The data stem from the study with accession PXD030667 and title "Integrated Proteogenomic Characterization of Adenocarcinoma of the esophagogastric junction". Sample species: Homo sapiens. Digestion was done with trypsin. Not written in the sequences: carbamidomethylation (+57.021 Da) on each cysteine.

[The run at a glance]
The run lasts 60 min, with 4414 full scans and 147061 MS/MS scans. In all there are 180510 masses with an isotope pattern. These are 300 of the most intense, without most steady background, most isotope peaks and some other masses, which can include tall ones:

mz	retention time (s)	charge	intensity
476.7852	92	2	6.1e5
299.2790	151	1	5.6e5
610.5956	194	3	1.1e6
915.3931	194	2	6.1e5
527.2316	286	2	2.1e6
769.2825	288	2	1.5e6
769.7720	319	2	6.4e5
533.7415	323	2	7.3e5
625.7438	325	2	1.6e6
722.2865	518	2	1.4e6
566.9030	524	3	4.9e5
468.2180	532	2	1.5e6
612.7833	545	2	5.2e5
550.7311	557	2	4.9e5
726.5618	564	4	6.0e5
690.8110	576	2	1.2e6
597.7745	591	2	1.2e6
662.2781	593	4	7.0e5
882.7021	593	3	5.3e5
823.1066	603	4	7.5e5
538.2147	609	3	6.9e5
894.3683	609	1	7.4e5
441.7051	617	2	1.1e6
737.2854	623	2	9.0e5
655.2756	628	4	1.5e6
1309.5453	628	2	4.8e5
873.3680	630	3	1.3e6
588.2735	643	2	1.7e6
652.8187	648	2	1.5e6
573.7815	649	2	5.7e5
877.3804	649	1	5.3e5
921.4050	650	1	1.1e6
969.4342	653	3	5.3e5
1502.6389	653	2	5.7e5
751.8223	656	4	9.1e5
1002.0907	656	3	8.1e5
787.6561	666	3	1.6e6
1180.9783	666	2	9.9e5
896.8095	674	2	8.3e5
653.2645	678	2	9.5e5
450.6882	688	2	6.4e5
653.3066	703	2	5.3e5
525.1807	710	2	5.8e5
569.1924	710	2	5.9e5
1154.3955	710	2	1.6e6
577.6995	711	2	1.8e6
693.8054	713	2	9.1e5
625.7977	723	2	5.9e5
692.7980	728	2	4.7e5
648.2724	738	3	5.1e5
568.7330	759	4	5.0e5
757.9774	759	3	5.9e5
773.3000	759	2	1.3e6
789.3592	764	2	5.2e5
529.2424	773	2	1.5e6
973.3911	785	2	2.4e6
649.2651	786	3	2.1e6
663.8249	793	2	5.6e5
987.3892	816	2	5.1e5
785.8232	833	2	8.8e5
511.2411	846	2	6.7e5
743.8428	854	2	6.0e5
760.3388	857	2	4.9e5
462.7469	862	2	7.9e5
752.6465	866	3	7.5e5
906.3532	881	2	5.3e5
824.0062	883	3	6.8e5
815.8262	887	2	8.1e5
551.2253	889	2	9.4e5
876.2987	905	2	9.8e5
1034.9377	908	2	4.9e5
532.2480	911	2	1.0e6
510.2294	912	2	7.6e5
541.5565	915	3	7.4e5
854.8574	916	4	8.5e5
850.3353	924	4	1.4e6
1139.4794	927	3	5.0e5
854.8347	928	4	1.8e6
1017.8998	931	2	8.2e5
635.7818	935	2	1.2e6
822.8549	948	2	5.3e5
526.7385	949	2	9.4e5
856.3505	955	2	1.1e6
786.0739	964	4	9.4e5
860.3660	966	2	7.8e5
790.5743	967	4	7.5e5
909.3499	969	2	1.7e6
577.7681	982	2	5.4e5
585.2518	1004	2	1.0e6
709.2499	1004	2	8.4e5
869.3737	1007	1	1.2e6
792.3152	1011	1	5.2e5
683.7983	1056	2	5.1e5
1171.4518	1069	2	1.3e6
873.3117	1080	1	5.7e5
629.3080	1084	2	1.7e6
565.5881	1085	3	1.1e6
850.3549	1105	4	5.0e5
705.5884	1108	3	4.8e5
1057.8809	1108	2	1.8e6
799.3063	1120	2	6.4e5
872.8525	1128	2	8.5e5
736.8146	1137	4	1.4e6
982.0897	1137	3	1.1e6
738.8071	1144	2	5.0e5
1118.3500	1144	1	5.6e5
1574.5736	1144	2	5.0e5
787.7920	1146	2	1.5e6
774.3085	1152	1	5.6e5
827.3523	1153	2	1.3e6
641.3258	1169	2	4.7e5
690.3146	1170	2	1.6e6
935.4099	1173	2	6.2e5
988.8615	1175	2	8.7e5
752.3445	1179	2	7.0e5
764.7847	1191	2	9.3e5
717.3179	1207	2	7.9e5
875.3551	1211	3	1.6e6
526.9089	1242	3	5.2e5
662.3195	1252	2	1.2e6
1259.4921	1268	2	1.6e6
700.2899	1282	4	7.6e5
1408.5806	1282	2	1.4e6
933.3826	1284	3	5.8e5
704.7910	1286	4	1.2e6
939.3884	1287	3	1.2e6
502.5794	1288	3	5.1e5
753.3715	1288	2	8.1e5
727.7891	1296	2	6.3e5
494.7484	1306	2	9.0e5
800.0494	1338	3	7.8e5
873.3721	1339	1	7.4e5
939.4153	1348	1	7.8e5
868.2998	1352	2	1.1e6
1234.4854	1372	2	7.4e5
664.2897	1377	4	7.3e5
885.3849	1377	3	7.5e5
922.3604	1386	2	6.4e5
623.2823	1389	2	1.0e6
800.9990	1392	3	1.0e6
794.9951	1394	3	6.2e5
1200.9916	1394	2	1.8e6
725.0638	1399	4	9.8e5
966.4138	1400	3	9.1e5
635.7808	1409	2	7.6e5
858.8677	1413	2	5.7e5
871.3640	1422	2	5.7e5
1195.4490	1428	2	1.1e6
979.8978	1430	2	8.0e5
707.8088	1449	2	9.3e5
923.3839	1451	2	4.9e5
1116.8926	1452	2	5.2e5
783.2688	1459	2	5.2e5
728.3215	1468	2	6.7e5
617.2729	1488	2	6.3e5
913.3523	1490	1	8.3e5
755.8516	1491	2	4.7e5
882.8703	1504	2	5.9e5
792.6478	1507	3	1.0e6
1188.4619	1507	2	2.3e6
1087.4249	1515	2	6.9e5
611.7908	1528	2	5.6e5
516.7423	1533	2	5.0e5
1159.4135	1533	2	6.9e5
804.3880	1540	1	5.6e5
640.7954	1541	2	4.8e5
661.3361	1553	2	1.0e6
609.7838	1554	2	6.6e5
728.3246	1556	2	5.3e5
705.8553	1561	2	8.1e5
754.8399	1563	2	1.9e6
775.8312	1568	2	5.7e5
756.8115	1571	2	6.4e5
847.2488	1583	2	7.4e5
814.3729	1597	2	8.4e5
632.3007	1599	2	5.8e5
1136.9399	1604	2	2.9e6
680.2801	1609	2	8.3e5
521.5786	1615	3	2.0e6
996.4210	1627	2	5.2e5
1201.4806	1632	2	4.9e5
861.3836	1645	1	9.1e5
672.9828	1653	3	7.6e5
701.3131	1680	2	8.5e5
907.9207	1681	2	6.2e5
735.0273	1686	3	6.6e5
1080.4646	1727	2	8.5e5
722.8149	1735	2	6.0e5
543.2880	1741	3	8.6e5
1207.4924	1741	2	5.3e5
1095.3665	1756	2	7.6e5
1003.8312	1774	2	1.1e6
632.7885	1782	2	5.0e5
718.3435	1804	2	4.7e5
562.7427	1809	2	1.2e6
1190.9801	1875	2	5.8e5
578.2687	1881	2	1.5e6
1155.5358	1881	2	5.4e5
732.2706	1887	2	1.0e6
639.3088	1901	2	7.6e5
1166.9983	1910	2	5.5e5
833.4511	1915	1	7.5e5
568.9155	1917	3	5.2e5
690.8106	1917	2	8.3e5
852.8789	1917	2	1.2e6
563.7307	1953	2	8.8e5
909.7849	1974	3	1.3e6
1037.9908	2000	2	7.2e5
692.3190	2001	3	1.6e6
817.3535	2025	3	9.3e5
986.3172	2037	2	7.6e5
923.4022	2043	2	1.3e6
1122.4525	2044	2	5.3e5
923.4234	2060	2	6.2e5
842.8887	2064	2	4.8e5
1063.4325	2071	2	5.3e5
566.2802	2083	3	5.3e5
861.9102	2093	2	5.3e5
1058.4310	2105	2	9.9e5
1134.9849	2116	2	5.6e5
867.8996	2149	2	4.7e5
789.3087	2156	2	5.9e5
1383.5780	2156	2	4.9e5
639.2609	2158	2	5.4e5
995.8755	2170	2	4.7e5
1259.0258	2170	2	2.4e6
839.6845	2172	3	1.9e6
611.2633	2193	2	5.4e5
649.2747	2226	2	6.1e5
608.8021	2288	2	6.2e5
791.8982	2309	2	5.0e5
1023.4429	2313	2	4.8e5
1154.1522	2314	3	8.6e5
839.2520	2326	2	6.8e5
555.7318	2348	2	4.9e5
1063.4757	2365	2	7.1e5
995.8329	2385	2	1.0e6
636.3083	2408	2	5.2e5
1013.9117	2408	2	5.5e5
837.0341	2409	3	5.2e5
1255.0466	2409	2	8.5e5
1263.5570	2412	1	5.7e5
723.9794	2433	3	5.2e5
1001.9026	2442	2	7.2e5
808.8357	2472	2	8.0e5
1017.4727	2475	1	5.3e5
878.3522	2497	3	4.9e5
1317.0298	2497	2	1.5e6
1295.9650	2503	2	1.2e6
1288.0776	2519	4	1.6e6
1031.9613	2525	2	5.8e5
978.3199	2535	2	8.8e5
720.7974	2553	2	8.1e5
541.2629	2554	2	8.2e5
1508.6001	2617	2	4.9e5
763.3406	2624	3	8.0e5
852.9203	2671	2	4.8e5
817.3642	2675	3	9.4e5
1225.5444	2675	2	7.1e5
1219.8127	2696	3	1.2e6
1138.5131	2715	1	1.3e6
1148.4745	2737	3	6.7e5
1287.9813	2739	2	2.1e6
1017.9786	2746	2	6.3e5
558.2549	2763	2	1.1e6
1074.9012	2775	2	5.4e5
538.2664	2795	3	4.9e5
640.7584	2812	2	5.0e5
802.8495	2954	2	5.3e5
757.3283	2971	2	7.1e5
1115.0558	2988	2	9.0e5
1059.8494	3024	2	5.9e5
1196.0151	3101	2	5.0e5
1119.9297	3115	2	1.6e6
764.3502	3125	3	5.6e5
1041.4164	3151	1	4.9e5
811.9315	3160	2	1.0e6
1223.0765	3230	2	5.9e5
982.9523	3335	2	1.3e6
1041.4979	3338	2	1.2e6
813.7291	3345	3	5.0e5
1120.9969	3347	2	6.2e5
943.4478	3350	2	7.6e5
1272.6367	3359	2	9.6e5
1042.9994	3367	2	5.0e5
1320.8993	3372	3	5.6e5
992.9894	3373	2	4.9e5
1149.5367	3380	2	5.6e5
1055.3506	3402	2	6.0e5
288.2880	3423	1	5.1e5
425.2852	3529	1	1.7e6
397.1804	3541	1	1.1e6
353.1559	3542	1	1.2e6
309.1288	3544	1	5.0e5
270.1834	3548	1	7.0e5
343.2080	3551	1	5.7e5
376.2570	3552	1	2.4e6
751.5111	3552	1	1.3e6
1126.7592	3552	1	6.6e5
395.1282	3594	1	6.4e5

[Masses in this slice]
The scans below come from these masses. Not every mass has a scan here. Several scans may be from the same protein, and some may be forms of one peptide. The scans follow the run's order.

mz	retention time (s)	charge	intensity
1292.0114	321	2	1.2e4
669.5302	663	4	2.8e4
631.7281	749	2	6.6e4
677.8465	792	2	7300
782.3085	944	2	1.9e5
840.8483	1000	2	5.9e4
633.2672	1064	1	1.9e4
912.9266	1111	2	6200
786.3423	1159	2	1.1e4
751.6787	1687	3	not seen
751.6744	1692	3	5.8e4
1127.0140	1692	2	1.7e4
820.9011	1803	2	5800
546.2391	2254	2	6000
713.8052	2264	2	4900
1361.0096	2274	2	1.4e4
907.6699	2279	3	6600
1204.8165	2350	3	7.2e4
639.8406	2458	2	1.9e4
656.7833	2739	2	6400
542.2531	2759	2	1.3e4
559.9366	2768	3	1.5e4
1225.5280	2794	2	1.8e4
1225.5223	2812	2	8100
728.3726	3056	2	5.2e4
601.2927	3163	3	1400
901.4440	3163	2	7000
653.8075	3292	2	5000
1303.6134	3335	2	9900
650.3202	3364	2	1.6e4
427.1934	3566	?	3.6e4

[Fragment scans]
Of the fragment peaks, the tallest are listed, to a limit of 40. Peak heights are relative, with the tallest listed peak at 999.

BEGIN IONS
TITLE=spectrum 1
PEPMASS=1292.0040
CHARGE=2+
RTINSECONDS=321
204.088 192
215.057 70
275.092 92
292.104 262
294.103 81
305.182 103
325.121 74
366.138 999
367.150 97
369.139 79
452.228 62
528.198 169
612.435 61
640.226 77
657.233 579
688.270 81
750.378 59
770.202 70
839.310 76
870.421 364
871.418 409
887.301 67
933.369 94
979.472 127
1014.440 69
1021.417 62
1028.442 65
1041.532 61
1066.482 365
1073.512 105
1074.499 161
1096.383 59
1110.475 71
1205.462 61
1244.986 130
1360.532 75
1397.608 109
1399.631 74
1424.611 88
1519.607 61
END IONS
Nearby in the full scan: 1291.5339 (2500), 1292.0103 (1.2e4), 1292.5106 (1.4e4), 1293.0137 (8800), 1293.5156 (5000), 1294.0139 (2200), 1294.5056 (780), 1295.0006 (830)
Identified fragments: -
Leading candidate: unassigned

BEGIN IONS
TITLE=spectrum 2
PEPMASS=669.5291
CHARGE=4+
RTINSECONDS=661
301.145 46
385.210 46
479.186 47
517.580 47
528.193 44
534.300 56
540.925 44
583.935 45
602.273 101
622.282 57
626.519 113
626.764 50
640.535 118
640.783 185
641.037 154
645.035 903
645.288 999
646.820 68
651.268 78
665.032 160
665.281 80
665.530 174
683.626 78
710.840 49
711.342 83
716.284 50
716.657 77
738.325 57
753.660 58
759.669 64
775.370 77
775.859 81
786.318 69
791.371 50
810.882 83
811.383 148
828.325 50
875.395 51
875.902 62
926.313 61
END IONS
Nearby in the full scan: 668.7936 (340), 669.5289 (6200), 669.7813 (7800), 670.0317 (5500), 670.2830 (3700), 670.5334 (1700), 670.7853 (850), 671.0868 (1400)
Identified fragments: -
Leading candidate: no reliable match

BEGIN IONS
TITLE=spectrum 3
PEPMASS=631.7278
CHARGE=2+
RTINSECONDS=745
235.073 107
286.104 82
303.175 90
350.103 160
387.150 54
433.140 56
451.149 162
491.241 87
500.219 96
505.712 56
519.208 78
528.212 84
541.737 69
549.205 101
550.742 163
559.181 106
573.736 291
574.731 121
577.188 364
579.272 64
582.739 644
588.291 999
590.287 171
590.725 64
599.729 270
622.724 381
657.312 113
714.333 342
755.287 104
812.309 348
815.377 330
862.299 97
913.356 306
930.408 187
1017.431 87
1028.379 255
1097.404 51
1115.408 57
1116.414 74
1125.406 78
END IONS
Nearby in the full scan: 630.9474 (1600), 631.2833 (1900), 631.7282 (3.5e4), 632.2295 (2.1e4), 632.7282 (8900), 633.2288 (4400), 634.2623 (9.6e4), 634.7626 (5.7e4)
Identified fragments:
235.073  b2
286.104  b3-CH4SO
303.175  y2
350.103  b3
387.150  b4-CH4SO
433.140  b4-H2O
451.149  b4
491.241  y4
549.205  y10-H2O²⁺
577.188  b6-H3PO4
582.739  precursor-H3PO4²⁺
588.291  y5
599.729  precursor-CH4SO²⁺
622.724  precursor-H2O²⁺
657.312  y6-H3PO4
714.333  y7-H3PO4
755.287  y6
812.309  y7
815.377  y8-H3PO4
862.299  b9-H3PO4
913.356  y8
930.408  y9-H3PO4
1017.431  y10-H3PO4
1028.379  y9
1097.404  y10-H2O
1115.408  y10
1116.414  y10+i
Leading candidate: M[Oxidation]SDTGS[Phospho]PGMQR [99%]

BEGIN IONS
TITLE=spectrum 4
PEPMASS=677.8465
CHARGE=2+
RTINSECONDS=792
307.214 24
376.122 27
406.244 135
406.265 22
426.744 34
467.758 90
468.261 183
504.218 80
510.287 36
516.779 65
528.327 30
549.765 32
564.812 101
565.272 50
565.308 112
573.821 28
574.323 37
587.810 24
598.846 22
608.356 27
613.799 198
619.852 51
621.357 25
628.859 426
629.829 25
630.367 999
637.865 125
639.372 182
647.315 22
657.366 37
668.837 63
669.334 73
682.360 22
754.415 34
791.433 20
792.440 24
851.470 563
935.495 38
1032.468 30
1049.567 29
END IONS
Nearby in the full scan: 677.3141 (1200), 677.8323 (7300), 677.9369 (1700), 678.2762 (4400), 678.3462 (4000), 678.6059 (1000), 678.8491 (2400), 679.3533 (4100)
Identified fragments:
406.244  b4-H3PO4
467.758  y8-H3PO4²⁺
504.218  b4
528.327  y4
564.812  y10-H3PO4²⁺
565.272  y9²⁺
565.308  y10-H3PO4²⁺+i
613.799  y10²⁺
628.859  precursor-H3PO4²⁺
657.366  y5
668.837  precursor-H2O²⁺
669.334  precursor-NH3²⁺
754.415  y6
851.470  y7
1032.468  y8
Leading candidate: KPPT[Phospho]PPEKPQR [99%]

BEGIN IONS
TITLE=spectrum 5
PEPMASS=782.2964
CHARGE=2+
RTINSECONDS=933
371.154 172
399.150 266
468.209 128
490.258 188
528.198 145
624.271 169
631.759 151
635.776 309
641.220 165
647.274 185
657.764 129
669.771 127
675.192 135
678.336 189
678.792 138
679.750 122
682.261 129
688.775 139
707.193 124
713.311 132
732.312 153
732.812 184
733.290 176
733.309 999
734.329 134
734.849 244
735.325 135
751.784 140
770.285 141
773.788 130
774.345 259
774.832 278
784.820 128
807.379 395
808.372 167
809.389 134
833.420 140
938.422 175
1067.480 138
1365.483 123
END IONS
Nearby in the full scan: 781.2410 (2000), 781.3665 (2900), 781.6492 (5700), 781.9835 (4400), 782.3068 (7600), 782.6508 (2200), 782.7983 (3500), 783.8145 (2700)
Identified fragments:
399.150  b4-H3PO4
490.258  y5
528.198  b5-H3PO4
678.336  y7
682.261  y12²⁺
733.309  precursor-H3PO4²⁺
773.788  precursor-NH3²⁺
807.379  y8
938.422  y9
1067.480  y10
Leading candidate: AES[Phospho]EEMETSQAGSK [90%]

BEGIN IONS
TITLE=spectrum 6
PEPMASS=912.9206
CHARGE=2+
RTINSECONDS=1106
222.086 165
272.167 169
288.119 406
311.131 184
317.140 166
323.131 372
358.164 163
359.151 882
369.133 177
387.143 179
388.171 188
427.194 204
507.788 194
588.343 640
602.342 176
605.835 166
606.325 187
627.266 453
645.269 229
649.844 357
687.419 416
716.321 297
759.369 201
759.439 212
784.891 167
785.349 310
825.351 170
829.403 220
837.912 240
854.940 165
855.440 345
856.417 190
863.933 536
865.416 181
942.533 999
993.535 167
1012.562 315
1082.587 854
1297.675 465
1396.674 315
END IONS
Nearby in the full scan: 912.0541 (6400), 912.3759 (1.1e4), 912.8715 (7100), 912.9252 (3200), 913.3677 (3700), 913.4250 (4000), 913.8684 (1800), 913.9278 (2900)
Identified fragments:
272.167  y2
288.119  b3
359.151  b4
588.343  y5
605.835  y12-H3PO4²⁺
627.266  b7-H2O
687.419  y6
716.321  b8
784.891  y16-H3PO4²⁺
785.349  b9-H3PO4
863.933  precursor-H3PO4²⁺
942.533  y9
1082.587  y11-H3PO4
1297.675  y13-H3PO4
Leading candidate: ASEAASQAS[Phospho]PSAVTSKPR [99%]

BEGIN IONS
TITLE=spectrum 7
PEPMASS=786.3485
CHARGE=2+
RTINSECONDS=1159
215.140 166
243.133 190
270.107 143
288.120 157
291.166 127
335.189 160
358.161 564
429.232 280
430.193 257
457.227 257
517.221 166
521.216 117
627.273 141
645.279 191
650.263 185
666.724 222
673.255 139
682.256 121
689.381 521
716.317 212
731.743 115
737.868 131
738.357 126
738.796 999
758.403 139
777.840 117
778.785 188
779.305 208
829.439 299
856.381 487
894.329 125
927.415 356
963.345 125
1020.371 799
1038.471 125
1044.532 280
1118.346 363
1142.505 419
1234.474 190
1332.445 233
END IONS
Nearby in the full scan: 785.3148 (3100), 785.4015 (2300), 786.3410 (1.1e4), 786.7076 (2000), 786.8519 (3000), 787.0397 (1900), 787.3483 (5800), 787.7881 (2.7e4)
Against scan 6, this peptide measures about 253.14 Da lighter. The peaks in common include that scan's b3 and b8. Moved by the same mass: scan 6's y5 to 335.189 (y3 here), y9 to 689.381 (y7 here).
Identified fragments:
270.107  b3-H2O
288.120  b3
335.189  y3
430.193  b5
517.221  b6
627.273  b7-H2O
645.279  b7
689.381  y7
716.317  b8
758.403  y8-H3PO4
777.840  precursor-NH3²⁺
829.439  y9-H3PO4
856.381  y8
927.415  y9
963.345  b10-NH3
1044.532  y11-H3PO4
1142.505  y11
Leading candidate: ASEAASQAS[Phospho]PSAVTSK [90%]

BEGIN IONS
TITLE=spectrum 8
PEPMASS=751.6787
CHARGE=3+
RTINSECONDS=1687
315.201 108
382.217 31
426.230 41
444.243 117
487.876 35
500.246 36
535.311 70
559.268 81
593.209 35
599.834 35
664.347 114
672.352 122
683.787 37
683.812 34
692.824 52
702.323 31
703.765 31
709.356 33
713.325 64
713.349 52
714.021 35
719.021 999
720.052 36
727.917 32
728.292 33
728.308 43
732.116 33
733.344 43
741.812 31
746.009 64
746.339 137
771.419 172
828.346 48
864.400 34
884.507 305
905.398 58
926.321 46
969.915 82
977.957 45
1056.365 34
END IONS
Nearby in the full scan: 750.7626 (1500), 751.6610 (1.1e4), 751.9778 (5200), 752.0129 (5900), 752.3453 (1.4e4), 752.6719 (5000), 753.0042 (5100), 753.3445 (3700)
Identified fragments:
315.201  y3
426.230  y4-H2O
444.243  y4
500.246  b5
535.311  y10²⁺
559.268  y5
599.834  y11²⁺
664.347  y12²⁺
672.352  y6
692.824  b14-H3PO4²⁺
713.325  b8-H3PO4
713.349  y13-NH3²⁺
719.021  precursor-H3PO4³⁺
741.812  b14²⁺
746.009  precursor-NH3³⁺
746.339  precursor-NH3³⁺+i
771.419  y7
828.346  b9-H3PO4
884.507  y8
905.398  b17²⁺
926.321  b9
969.915  b18²⁺
Leading candidate: KGNAEGS[Phospho]SDEEGKLVIDEPAK [60%]; else KGNAEGSS[Phospho]DEEGKLVIDEPAK [40%]

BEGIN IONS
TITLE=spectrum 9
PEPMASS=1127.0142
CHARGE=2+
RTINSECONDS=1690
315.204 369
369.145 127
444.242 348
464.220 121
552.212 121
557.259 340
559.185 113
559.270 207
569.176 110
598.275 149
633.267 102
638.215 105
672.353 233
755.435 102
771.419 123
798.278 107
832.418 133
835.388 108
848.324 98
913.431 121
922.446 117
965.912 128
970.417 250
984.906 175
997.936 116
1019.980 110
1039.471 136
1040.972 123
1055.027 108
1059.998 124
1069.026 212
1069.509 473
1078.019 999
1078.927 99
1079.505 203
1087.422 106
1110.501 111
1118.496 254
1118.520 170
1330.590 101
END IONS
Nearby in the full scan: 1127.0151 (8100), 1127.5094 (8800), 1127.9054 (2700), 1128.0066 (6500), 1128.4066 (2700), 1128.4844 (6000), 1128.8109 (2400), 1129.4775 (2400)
Identified fragments:
315.204  y3
444.242  y4
557.259  b6
559.270  y5
672.353  y6
771.419  y7
1078.019  precursor-H3PO4²⁺
1118.496  precursor-NH3²⁺
Leading candidate: KGNAEGSS[Phospho]DEEGKLVIDEPAK [55%]; else KGNAEGS[Phospho]SDEEGKLVIDEPAK [35%]

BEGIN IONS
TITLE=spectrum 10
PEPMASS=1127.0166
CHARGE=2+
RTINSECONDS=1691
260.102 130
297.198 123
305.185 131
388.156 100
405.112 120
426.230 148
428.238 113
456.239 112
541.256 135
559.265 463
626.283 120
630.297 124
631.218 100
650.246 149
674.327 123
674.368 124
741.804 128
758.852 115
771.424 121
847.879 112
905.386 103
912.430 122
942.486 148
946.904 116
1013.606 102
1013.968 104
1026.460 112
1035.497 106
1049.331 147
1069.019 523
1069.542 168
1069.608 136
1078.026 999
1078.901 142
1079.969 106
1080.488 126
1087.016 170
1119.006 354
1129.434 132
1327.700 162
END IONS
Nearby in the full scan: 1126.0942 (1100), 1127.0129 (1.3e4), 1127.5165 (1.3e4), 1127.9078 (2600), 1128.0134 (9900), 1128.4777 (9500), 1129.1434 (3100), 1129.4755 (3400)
Identified fragments:
426.230  y4-H2O
541.256  y5-H2O
559.265  y5
626.283  b7-H3PO4
741.804  b14²⁺
771.424  y7
847.879  b16²⁺
905.386  b17²⁺
1013.968  y20-H3PO4²⁺
1069.608  y10
1078.026  precursor-H3PO4²⁺
1327.700  y12
Leading candidate: KGNAEGS[Phospho]SDEEGKLVIDEPAK [60%]; else KGNAEGSS[Phospho]DEEGKLVIDEPAK [30%]

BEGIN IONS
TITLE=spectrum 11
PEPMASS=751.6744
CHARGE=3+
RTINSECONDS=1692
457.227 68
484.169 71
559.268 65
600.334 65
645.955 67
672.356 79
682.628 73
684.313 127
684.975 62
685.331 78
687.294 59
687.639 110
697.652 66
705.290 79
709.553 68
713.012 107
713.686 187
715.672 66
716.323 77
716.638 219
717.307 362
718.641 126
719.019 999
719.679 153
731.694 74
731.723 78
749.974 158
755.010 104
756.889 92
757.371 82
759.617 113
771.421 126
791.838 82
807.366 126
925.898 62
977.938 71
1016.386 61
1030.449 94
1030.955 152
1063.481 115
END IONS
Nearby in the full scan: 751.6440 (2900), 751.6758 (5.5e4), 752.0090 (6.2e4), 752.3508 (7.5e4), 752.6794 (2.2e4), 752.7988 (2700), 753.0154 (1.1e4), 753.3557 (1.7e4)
Identified fragments:
457.227  VIDE internal
559.268  y5
672.356  y6
719.019  precursor-H3PO4³⁺
771.421  y7
Leading candidate: KGNAEGSS[Phospho]DEEGKLVIDEPAK [30%]; else KGNAEGS[Phospho]SDEEGKLVIDEPAK [30%]

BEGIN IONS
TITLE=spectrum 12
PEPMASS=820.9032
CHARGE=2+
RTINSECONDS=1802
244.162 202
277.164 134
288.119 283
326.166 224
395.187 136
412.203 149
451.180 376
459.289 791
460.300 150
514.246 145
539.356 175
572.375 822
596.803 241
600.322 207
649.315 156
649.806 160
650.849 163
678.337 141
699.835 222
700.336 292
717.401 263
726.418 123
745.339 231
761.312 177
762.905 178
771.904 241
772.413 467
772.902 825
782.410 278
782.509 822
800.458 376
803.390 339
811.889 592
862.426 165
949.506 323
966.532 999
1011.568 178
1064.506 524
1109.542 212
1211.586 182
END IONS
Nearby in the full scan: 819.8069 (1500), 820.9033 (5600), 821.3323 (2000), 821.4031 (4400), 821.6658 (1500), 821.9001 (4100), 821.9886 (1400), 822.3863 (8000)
Identified fragments:
244.162  y2
326.166  b3-H2O
459.289  y4
514.246  b5-H2O
539.356  PIISK internal
572.375  y5
600.322  y11-H3PO4²⁺
649.315  y11²⁺
650.849  y12-H3PO4²⁺
699.835  y12²⁺
700.336  y12²⁺+i
761.312  b7-H3PO4
771.904  precursor-H3PO4²⁺
782.509  y7
811.889  precursor-H2O²⁺
949.506  y8
1011.568  y9-H3PO4
1109.542  y9
Leading candidate: ELTSTCS[Phospho]PIISKPK [99%]

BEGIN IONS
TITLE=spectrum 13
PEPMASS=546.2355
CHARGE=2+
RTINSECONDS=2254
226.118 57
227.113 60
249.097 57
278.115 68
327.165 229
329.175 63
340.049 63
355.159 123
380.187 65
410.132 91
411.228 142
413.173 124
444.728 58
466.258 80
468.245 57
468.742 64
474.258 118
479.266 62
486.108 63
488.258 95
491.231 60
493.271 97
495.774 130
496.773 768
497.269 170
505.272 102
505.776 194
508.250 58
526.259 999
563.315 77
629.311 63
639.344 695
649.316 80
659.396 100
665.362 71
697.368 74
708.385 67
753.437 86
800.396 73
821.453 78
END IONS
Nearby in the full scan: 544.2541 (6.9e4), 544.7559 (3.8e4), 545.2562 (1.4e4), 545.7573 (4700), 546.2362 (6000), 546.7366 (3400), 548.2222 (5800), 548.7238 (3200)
Identified fragments:
340.049  b3
355.159  b4-H3PO4
411.228  y7-H3PO4²⁺
413.173  y3
468.245  b5-H3PO4
468.742  y8-H3PO4²⁺
508.250  y4-H2O
526.259  y4
639.344  y5
821.453  y7-H3PO4
Leading candidate: GDS[Phospho]LILEHQ [99%]

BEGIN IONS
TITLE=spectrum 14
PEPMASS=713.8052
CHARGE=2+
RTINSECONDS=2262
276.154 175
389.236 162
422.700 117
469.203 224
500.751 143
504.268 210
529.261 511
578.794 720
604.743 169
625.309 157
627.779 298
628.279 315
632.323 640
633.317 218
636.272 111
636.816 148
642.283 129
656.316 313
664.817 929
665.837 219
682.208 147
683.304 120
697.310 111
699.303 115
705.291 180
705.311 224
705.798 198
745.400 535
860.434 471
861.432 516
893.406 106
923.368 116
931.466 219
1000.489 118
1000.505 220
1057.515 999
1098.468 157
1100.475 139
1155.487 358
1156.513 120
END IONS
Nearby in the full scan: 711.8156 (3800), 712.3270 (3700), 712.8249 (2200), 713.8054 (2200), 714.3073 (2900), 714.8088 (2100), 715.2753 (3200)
Identified fragments:
276.154  y2
389.236  y3
469.203  b6-H3PO4
500.751  y9-H3PO4²⁺
504.268  y4
529.261  y10-H3PO4²⁺
578.794  y11-H3PO4²⁺
627.779  y11²⁺
628.279  y11²⁺+i
632.323  y5
664.817  precursor-H3PO4²⁺
682.208  b7
697.310  b8-H3PO4
705.291  precursor-NH3²⁺
705.798  precursor-NH3²⁺+i
745.400  y6
860.434  y7
861.432  y7+i
923.368  b9
931.466  y8
1000.489  y9-H3PO4
1057.515  y10-H3PO4
1098.468  y9
1155.487  y10
Leading candidate: GDVGS[Phospho]ADIQDLEK [99%]

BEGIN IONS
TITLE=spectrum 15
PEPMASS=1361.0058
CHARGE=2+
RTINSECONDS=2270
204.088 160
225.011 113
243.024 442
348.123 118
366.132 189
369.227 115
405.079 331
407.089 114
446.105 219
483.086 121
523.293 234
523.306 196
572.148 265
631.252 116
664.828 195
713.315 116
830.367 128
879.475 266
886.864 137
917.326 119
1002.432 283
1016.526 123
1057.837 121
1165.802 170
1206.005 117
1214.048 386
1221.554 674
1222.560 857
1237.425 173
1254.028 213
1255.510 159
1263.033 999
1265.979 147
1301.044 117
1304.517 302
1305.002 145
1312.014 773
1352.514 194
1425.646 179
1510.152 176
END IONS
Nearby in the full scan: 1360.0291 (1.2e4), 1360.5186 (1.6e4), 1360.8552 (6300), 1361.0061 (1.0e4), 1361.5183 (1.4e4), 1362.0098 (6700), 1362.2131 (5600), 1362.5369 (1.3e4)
Identified fragments:
523.293  y5
631.252  b6
879.475  y8
1002.432  b9
1016.526  y9
1312.014  precursor-H3PO4²⁺
Leading candidate: DTDALDLEES[Phospho]S[Phospho]SS[Phospho]DHAERPPGPR [15%]; else DTDALDLEES[Phospho]SS[Phospho]S[Phospho]DHAERPPGPR [15%]; else DTDALDLEESS[Phospho]S[Phospho]S[Phospho]DHAERPPGPR [15%]; else DTDALDLEES[Phospho]S[Phospho]S[Phospho]SDHAERPPGPR [10%]

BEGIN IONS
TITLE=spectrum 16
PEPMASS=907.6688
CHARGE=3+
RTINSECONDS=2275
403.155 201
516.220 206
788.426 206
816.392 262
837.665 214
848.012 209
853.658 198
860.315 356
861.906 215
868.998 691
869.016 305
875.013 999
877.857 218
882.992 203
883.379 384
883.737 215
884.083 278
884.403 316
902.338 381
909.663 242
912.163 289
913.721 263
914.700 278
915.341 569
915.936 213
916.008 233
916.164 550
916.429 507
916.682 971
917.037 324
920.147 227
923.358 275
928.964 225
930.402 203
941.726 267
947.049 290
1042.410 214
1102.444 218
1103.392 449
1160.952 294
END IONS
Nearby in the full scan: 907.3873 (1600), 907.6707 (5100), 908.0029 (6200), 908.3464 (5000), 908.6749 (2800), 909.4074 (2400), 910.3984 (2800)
Identified fragments: -
Leading candidate: unknown

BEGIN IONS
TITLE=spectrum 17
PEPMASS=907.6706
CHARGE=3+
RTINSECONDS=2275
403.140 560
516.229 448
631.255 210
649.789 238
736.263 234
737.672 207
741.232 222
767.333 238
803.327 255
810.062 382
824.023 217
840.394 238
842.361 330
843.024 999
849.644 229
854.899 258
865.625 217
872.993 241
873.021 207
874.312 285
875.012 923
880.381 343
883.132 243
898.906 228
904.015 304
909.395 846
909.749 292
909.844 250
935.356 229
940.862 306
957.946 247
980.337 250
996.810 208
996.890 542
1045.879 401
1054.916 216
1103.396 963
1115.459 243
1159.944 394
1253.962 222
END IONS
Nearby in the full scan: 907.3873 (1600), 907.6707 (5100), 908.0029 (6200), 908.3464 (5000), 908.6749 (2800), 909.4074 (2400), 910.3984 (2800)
Identified fragments:
403.140  b4
516.229  b5
631.255  b6
649.789  y11²⁺
875.012  precursor-H3PO4³⁺
980.337  y16-H2O²⁺
996.890  y17-H3PO4²⁺
1045.879  y17²⁺
1103.396  y18²⁺
1159.944  y19²⁺
Leading candidate: DTDALDLEES[Phospho]SS[Phospho]S[Phospho]DHAERPPGPR [20%]; else DTDALDLEES[Phospho]S[Phospho]SS[Phospho]DHAERPPGPR [15%]; else DTDALDLEESS[Phospho]S[Phospho]S[Phospho]DHAERPPGPR [10%]; else DTDALDLEES[Phospho]S[Phospho]S[Phospho]SDHAERPPGPR [10%]

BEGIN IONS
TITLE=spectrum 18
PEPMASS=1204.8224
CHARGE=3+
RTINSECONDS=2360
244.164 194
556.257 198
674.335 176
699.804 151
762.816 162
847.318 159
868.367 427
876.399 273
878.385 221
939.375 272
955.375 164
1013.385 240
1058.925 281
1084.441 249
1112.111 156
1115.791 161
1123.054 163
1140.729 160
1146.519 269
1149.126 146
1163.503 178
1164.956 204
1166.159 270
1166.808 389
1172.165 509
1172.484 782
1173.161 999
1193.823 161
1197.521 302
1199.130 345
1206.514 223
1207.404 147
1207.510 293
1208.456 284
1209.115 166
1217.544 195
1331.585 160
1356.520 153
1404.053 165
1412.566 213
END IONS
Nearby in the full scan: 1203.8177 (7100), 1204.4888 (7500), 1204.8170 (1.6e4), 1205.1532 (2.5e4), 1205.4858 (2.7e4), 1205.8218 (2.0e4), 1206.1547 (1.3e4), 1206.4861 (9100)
Identified fragments:
244.164  y2
674.335  y6
699.804  b12²⁺
868.367  b7
955.375  b16²⁺
1058.925  y19-H3PO4²⁺
1084.441  b9
1146.519  y10
1164.956  y20²⁺
1166.808  y30³⁺
1172.165  precursor-H3PO4³⁺
1197.521  b10
1199.130  precursor-NH3³⁺
1208.456  y21²⁺
1217.544  y11
1331.585  y12
1404.053  b24-NH3²⁺
1412.566  b24²⁺
Leading candidate: NQHCTNISELSNTS[Phospho]ENDEQNAEDLDDSDLPK [55%]; else NQHCTNISELSNT[Phospho]SENDEQNAEDLDDSDLPK [20%]; else NQHCTNISELS[Phospho]NTSENDEQNAEDLDDSDLPK [10%]

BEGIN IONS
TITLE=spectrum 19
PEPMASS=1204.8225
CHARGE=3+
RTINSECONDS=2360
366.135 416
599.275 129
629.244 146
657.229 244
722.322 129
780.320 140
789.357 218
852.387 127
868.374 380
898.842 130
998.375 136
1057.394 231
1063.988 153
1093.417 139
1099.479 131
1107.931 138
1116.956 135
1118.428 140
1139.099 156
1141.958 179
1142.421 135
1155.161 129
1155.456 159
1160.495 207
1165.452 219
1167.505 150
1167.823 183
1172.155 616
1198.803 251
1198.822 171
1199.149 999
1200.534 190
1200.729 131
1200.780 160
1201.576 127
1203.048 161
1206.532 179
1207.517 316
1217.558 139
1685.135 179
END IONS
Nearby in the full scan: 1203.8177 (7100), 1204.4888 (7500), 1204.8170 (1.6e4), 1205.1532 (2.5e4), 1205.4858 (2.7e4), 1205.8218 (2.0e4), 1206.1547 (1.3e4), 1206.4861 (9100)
Identified fragments:
599.275  b10²⁺
789.357  y7
868.374  b7
1057.394  y18²⁺
1107.931  y19²⁺
1172.155  precursor-H3PO4³⁺
1198.822  precursor-H2O³⁺
1199.149  precursor-NH3³⁺
1200.534  y11-NH3
1217.558  y11
1685.135  b29²⁺
Leading candidate: NQHCTNISELSNTS[Phospho]ENDEQNAEDLDDSDLPK [25%]; else NQHCTNISELS[Phospho]NTSENDEQNAEDLDDSDLPK [15%]; else NQHCTNIS[Phospho]ELSNTSENDEQNAEDLDDSDLPK [10%]; else NQHCTNISELSNT[Phospho]SENDEQNAEDLDDSDLPK [10%]

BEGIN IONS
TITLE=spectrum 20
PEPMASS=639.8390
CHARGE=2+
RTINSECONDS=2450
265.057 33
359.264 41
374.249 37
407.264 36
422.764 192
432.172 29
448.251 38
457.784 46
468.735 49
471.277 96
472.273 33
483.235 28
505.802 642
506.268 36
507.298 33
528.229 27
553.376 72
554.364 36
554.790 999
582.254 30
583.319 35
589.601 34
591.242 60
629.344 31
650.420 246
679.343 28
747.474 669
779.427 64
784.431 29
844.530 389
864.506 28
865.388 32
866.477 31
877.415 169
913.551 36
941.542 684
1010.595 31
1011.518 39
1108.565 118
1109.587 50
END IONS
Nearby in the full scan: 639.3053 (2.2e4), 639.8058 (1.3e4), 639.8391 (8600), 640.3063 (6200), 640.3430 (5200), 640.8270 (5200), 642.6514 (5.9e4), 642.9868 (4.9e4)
Identified fragments:
265.057  PS[Phospho] internal
359.264  y3
374.249  y7²⁺
407.264  PPIV internal
422.764  y8²⁺
505.802  y10-H3PO4²⁺
506.268  y9²⁺
553.376  y5
554.790  y10²⁺
650.420  y6
747.474  y7
844.530  y8
913.551  y9-H3PO4
1010.595  y10-H3PO4
1011.518  y9
1108.565  y10
Leading candidate: AVPS[Phospho]PPPPPIVK [99%]

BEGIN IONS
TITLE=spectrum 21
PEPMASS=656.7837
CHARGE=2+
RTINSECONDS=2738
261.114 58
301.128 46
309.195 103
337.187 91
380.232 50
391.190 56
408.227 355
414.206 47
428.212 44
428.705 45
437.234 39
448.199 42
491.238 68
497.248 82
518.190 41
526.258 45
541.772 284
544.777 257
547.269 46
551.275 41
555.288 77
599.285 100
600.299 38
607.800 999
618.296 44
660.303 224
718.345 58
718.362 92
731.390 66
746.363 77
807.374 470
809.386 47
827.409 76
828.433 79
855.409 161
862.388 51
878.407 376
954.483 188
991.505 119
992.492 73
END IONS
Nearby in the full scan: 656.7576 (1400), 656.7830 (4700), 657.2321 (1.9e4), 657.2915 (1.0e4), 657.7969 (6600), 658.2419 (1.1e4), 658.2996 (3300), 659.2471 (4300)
Identified fragments:
261.114  y2
301.128  YH internal
337.187  b4-H3PO4
408.227  b5-H3PO4
428.212  b8-H3PO4²⁺
448.199  FYH internal
497.248  y4
541.772  b10-H3PO4²⁺
544.777  y9²⁺
555.288  b6-H3PO4
607.800  precursor-H3PO4²⁺
660.303  y5
718.362  b7-H3PO4
807.374  y6
855.409  b8-H3PO4
878.407  y7
954.483  b9-H3PO4
991.505  y8
Leading candidate: GS[Phospho]PLAFYHVQN [99%]

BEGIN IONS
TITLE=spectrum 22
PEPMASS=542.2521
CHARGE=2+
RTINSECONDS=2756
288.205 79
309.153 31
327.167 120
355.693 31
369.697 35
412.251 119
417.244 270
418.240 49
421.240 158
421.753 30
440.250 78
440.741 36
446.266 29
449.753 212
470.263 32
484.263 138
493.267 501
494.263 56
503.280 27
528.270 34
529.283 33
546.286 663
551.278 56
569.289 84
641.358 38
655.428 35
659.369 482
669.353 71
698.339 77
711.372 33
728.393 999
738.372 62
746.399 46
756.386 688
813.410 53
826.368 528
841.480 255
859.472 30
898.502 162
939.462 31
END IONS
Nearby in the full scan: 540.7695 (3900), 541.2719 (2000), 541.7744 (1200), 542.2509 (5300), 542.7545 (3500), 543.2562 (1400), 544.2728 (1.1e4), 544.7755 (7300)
Identified fragments:
288.205  y2
327.167  b4-H3PO4
417.244  y3
421.240  y7-H3PO4²⁺
440.250  b5-H3PO4
449.753  y8-H3PO4²⁺
493.267  precursor-H3PO4²⁺
528.270  y4-H2O
546.286  y4
569.289  b6-H3PO4
641.358  y5-H2O
659.369  y5
698.339  b7-H3PO4
728.393  y6-H3PO4
826.368  y6
841.480  y7-H3PO4
898.502  y8-H3PO4
939.462  y7
Leading candidate: SGLS[Phospho]LEELR [99%]

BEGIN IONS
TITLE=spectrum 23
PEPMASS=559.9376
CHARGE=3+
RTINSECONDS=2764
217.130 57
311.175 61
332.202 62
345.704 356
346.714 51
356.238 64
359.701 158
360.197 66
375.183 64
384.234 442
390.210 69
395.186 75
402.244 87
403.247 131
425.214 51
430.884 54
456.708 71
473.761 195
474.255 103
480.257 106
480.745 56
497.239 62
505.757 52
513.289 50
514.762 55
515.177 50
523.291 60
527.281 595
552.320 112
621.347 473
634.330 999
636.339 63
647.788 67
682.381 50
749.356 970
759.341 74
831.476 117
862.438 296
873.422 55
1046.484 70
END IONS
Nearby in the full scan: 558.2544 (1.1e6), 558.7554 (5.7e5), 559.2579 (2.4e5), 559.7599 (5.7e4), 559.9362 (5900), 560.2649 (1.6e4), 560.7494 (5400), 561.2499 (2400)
Identified fragments:
311.175  b7-H3PO4²⁺
356.238  a4
359.701  b8-H3PO4²⁺
375.183  y6²⁺
384.234  b4
390.210  y3
473.761  b10-H3PO4²⁺
480.257  y8²⁺
514.762  y9-H3PO4²⁺
527.281  precursor-H3PO4³⁺
552.320  b6
621.347  b7-H3PO4
634.330  y5
647.788  y11²⁺
749.356  y6
831.476  b9-H3PO4
862.438  y7
Leading candidate: RGGIPAS[Phospho]PIDPFQSR [99%]

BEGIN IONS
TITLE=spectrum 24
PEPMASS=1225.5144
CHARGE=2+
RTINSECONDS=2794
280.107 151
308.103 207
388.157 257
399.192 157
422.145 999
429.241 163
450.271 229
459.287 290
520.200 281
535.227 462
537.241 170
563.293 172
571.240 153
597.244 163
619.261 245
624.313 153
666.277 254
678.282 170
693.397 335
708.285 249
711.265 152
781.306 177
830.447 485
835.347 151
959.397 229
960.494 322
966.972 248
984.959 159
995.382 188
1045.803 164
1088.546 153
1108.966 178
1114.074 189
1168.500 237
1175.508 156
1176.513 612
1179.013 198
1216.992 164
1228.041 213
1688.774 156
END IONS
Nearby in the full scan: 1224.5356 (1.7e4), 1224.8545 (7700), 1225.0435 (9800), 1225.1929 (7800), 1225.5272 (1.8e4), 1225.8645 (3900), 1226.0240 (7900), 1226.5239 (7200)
Identified fragments:
280.107  a2
308.103  b2
422.145  b3
459.287  y4
535.227  b4
666.277  b5
693.397  y6
830.447  y7
Leading candidate: FCNIMGSS[Phospho]NGVDQEHFSNVVK via the M+1 peak [40%]; else FCNIMGS[Phospho]SNGVDQEHFSNVVK via the M+1 peak [30%]; else FCNIMGS[Phospho]SN[Deamidated]GVDQEHFSNVVK [10%]

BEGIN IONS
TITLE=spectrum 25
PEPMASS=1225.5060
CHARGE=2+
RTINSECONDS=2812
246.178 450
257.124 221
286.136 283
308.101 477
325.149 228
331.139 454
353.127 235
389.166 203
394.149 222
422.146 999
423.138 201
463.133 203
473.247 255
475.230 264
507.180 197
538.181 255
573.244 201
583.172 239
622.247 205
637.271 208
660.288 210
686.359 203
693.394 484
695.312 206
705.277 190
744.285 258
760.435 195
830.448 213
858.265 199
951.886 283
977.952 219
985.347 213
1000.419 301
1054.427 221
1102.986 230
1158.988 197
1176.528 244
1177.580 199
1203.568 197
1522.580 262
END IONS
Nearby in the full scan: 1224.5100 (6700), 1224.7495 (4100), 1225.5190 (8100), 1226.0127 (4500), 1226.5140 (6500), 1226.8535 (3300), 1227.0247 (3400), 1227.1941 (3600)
Identified fragments:
246.178  y2
308.101  b2
394.149  a3
422.146  b3
693.394  y6
705.277  b6-H2O
830.448  y7
1102.986  y20-H3PO4²⁺
1176.528  precursor-H3PO4²⁺
1522.580  b14-H3PO4
Leading candidate: FCNIMGS[Phospho]SN[Deamidated]GVDQEHFSNVVK [35%]; else FCNIMGS[Phospho]SNGVDQ[Deamidated]EHFSNVVK [35%]; else FCNIMGSS[Phospho]NGVDQEHFSNVVK via the M+1 peak [5%]

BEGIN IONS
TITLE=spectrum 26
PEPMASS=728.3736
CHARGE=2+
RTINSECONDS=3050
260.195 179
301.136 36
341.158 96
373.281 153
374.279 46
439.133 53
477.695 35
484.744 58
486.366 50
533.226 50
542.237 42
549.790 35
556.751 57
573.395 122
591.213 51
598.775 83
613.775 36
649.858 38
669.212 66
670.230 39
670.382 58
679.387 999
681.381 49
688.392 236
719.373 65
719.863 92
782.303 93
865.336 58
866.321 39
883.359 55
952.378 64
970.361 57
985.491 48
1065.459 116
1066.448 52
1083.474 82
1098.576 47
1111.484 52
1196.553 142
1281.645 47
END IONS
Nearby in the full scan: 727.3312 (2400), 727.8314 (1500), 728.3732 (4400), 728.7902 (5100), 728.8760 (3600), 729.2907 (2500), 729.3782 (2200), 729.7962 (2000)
Identified fragments:
260.195  y2
341.158  b3-H3PO4
373.281  y3
439.133  b3
486.366  y4
533.226  b9-H2O²⁺
542.237  b9²⁺
549.790  b10-H3PO4²⁺
573.395  y5
598.775  b10²⁺
669.212  b5
679.387  precursor-H3PO4²⁺
719.373  precursor-H2O²⁺
719.863  precursor-NH3²⁺
782.303  b6
865.336  b7-H2O
866.321  b7-NH3
883.359  b7
952.378  b8-H2O
985.491  b9-H3PO4
1065.459  b9-H2O
1066.448  b9-NH3
1083.474  b9
1098.576  b10-H3PO4
1196.553  b10
1281.645  y11-H2O
Leading candidate: RDS[Phospho]TEITSILLK [95%]

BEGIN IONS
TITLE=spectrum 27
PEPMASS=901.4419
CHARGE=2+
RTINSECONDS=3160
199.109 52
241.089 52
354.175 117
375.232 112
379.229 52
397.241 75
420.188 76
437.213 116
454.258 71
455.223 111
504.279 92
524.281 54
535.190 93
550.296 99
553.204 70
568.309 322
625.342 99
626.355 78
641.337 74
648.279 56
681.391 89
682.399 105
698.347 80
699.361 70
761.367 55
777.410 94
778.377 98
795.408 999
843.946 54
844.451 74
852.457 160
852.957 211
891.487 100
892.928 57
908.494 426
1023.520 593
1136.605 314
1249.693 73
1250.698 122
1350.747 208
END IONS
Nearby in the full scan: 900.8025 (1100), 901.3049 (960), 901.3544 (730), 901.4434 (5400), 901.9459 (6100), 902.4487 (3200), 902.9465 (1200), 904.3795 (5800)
Identified fragments:
241.089  b3-H3PO4
354.175  b4-H3PO4
375.232  y3
455.223  b5-H3PO4
504.279  y4
535.190  b5-H2O
553.204  b5
568.309  b6-H3PO4
625.342  y11²⁺
641.337  y5
648.279  b6-H2O
681.391  b7-H3PO4
698.347  y6
761.367  b7-H2O
777.410  y7-H2O
778.377  y7-NH3
795.408  y7
852.457  precursor-H3PO4²⁺
852.957  precursor-H3PO4²⁺+i
892.928  precursor-NH3²⁺
908.494  y8
1023.520  y9
1136.605  y10
1249.693  y11
1350.747  y12
Leading candidate: GNS[Phospho]LTLIDLPGHESLR [98%]

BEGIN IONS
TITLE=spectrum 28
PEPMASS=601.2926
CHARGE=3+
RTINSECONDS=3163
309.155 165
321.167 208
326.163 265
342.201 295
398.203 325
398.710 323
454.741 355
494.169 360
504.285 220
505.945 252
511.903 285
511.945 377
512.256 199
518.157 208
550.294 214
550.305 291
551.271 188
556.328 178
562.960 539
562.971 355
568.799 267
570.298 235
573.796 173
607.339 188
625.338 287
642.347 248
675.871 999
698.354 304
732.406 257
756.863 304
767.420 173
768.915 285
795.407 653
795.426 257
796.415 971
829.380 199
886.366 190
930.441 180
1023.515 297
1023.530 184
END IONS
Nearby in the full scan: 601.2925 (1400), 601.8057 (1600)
Same neutral mass as scan 27, at another charge and at about the same time. The peaks in common include scan 27's y4, y6, y7, y9 and y11²⁺.
Identified fragments:
321.167  y5²⁺
342.201  LID internal
398.203  y7²⁺
454.741  y8²⁺
504.285  y4
512.256  y9²⁺
568.799  y10²⁺
625.338  y11²⁺
675.871  y12²⁺
698.354  y6
732.406  y13²⁺
795.407  y7
796.415  b8-H3PO4
1023.515  y9
Leading candidate: GNS[Phospho]LTLIDLPGHESLR [98%]

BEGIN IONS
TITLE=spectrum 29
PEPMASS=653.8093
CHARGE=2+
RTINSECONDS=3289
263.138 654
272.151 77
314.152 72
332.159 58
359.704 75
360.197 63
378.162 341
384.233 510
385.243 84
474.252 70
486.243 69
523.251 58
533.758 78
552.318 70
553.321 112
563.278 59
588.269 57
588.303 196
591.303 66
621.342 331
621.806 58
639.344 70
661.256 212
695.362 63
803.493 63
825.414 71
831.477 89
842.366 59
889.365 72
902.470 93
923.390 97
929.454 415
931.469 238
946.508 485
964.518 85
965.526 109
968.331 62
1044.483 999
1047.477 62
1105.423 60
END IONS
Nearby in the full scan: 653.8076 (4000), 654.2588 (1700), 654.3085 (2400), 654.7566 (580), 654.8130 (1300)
Against scan 23, this peptide measures about 371.19 Da lighter. Shared peaks include that scan's b4 and b6. Moved by the same mass: that scan's y5 to 263.138 (y2 here), y6 to 378.162 (y3 here).
Identified fragments:
263.138  y2
359.704  b8-H3PO4²⁺
378.162  y3
384.233  b4
552.318  b6
588.303  y5
621.342  b7-H3PO4
661.256  PAS[Phospho]PID internal
825.414  y8-H3PO4
831.477  b9-H3PO4
923.390  y8
929.454  b9
946.508  b10-H3PO4
1044.483  b10
Leading candidate: RGGIPAS[Phospho]PIDPF [99%]

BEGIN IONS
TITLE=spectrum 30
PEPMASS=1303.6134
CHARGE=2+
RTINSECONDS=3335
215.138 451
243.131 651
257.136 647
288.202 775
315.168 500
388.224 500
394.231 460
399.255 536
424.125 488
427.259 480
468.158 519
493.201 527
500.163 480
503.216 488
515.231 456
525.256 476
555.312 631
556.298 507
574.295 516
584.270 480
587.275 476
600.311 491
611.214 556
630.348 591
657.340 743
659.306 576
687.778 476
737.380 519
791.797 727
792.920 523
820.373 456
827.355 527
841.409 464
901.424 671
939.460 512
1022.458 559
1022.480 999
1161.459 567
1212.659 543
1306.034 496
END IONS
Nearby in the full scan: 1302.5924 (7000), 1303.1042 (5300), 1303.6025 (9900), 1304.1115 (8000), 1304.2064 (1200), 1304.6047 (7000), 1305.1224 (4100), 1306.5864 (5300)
Identified fragments:
215.138  a2
243.131  b2
427.259  b4
556.298  b5
600.311  y5-H3PO4
657.340  b6
1022.480  y8
Leading candidate: LEAIETQDPSLGCGLPLNCT[Phospho]PIK [90%]

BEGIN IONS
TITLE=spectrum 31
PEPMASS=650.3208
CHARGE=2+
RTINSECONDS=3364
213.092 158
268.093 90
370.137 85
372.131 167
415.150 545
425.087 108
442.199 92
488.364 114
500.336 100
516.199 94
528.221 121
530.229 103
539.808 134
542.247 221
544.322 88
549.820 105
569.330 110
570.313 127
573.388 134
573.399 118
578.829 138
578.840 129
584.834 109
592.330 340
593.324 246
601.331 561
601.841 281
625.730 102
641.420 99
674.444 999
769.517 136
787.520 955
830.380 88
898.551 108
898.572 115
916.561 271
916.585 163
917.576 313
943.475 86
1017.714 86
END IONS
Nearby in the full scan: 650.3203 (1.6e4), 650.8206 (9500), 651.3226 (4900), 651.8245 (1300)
Identified fragments:
415.150  b4-H3PO4
528.221  b5-H3PO4
573.399  y5
601.331  precursor-H3PO4²⁺
674.444  y6
769.517  y7-H2O
787.520  y7
898.551  y8-H2O
916.561  y8
Leading candidate: DS[Phospho]TEITSILLK [75%]; else DST[Phospho]EITSILLK [15%]

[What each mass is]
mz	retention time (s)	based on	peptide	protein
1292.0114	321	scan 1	unlabelled	-
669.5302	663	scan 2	unlabelled	-
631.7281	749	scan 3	M[Oxidation]SDTGS[Phospho]PGMQR	KIF1B
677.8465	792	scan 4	KPPT[Phospho]PPEKPQR	MYO15B
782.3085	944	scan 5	AES[Phospho]EEMETSQAGSK	HSPA4
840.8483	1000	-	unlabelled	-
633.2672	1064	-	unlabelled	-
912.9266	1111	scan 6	ASEAASQAS[Phospho]PSAVTSKPR	MYO15B
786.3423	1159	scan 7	ASEAASQAS[Phospho]PSAVTSK	MYO15B
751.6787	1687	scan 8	KGNAEGS[Phospho]SDEEGKLVIDEPAK (site uncertain)	HDGF
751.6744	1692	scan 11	KGNAEGSS[Phospho]DEEGKLVIDEPAK (only a guess)	HDGF, if the peptide is right
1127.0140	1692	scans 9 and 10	KGNAEGS[Phospho]SDEEGKLVIDEPAK (site uncertain)	HDGF
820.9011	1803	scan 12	ELTSTCS[Phospho]PIISKPK	HSPA4
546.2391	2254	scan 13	GDS[Phospho]LILEHQ	KIF1B
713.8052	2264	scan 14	GDVGS[Phospho]ADIQDLEK	SRPRB
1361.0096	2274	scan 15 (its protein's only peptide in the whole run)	DTDALDLEES[Phospho]S[Phospho]SS[Phospho]DHAERPPGPR (only a guess)	ADRA2A, if the peptide is right (rests on one peptide)
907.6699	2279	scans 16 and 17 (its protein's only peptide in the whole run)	DTDALDLEES[Phospho]SS[Phospho]S[Phospho]DHAERPPGPR (only a guess)	ADRA2A, if the peptide is right (rests on one peptide)
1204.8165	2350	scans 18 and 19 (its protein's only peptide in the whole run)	NQHCTNISELSNTS[Phospho]ENDEQNAEDLDDSDLPK (site uncertain)	BRWD1 (rests on one peptide)
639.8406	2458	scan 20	AVPS[Phospho]PPPPPIVK	MYO15B
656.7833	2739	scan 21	GS[Phospho]PLAFYHVQN	KIF1B
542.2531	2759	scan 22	SGLS[Phospho]LEELR	KIF1B
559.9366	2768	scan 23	RGGIPAS[Phospho]PIDPFQSR	TRIM47
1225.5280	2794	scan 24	FCNIMGSS[Phospho]NGVDQEHFSNVVK via the M+1 peak (modification uncertain)	TMOD3
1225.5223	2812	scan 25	FCNIMGS[Phospho]SN[Deamidated]GVDQEHFSNVVK (only a guess)	TMOD3, if the peptide is right
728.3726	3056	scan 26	RDS[Phospho]TEITSILLK	HACE1
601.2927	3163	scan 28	GNS[Phospho]LTLIDLPGHESLR	SRPRB
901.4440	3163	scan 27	GNS[Phospho]LTLIDLPGHESLR	SRPRB
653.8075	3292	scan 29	RGGIPAS[Phospho]PIDPF	TRIM47
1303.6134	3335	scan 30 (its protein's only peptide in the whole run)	LEAIETQDPSLGCGLPLNCT[Phospho]PIK	ASF1B (rests on one peptide)
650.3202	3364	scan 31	DS[Phospho]TEITSILLK (site uncertain)	HACE1
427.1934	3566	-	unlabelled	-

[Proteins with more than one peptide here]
- Scans 3, 13, 21 and 22: 4 peptides of Kinesin-like protein KIF1B (KIF1B, O60333). These scans cover residues 1054-1062, 1161-1171, 1449-1459 and 1485-1493 of its 1816 residues.
- Scans 4, 6, 7 and 20: 4 peptides of Unconventional myosin-XVB (MYO15B, Q96JP2). These scans cover residues 1972-2000 and 2081-2092 of its 3096 residues.
- Scans 5 and 12: 2 peptides of Heat shock 70 kDa protein 4 (HSPA4, P34932). These scans cover residues 544-557 and 774-787 of its 840 residues.
- Scans 14, 27 and 28: 2 peptides of Signal recognition particle receptor subunit beta (SRPRB, Q9Y5M8). These scans cover residues 110-125 and 253-265 of its 271 residues.
- Scans 23 and 29: 2 peptides of E3 ubiquitin-protein ligase TRIM47 (TRIM47, Q96LD4). These scans cover residues 582-596 of its 638 residues.
- Scans 26 and 31: 2 peptides of E3 ubiquitin-protein ligase HACE1 (HACE1, Q8IYU2). These scans cover residues 383-394 of its 909 residues.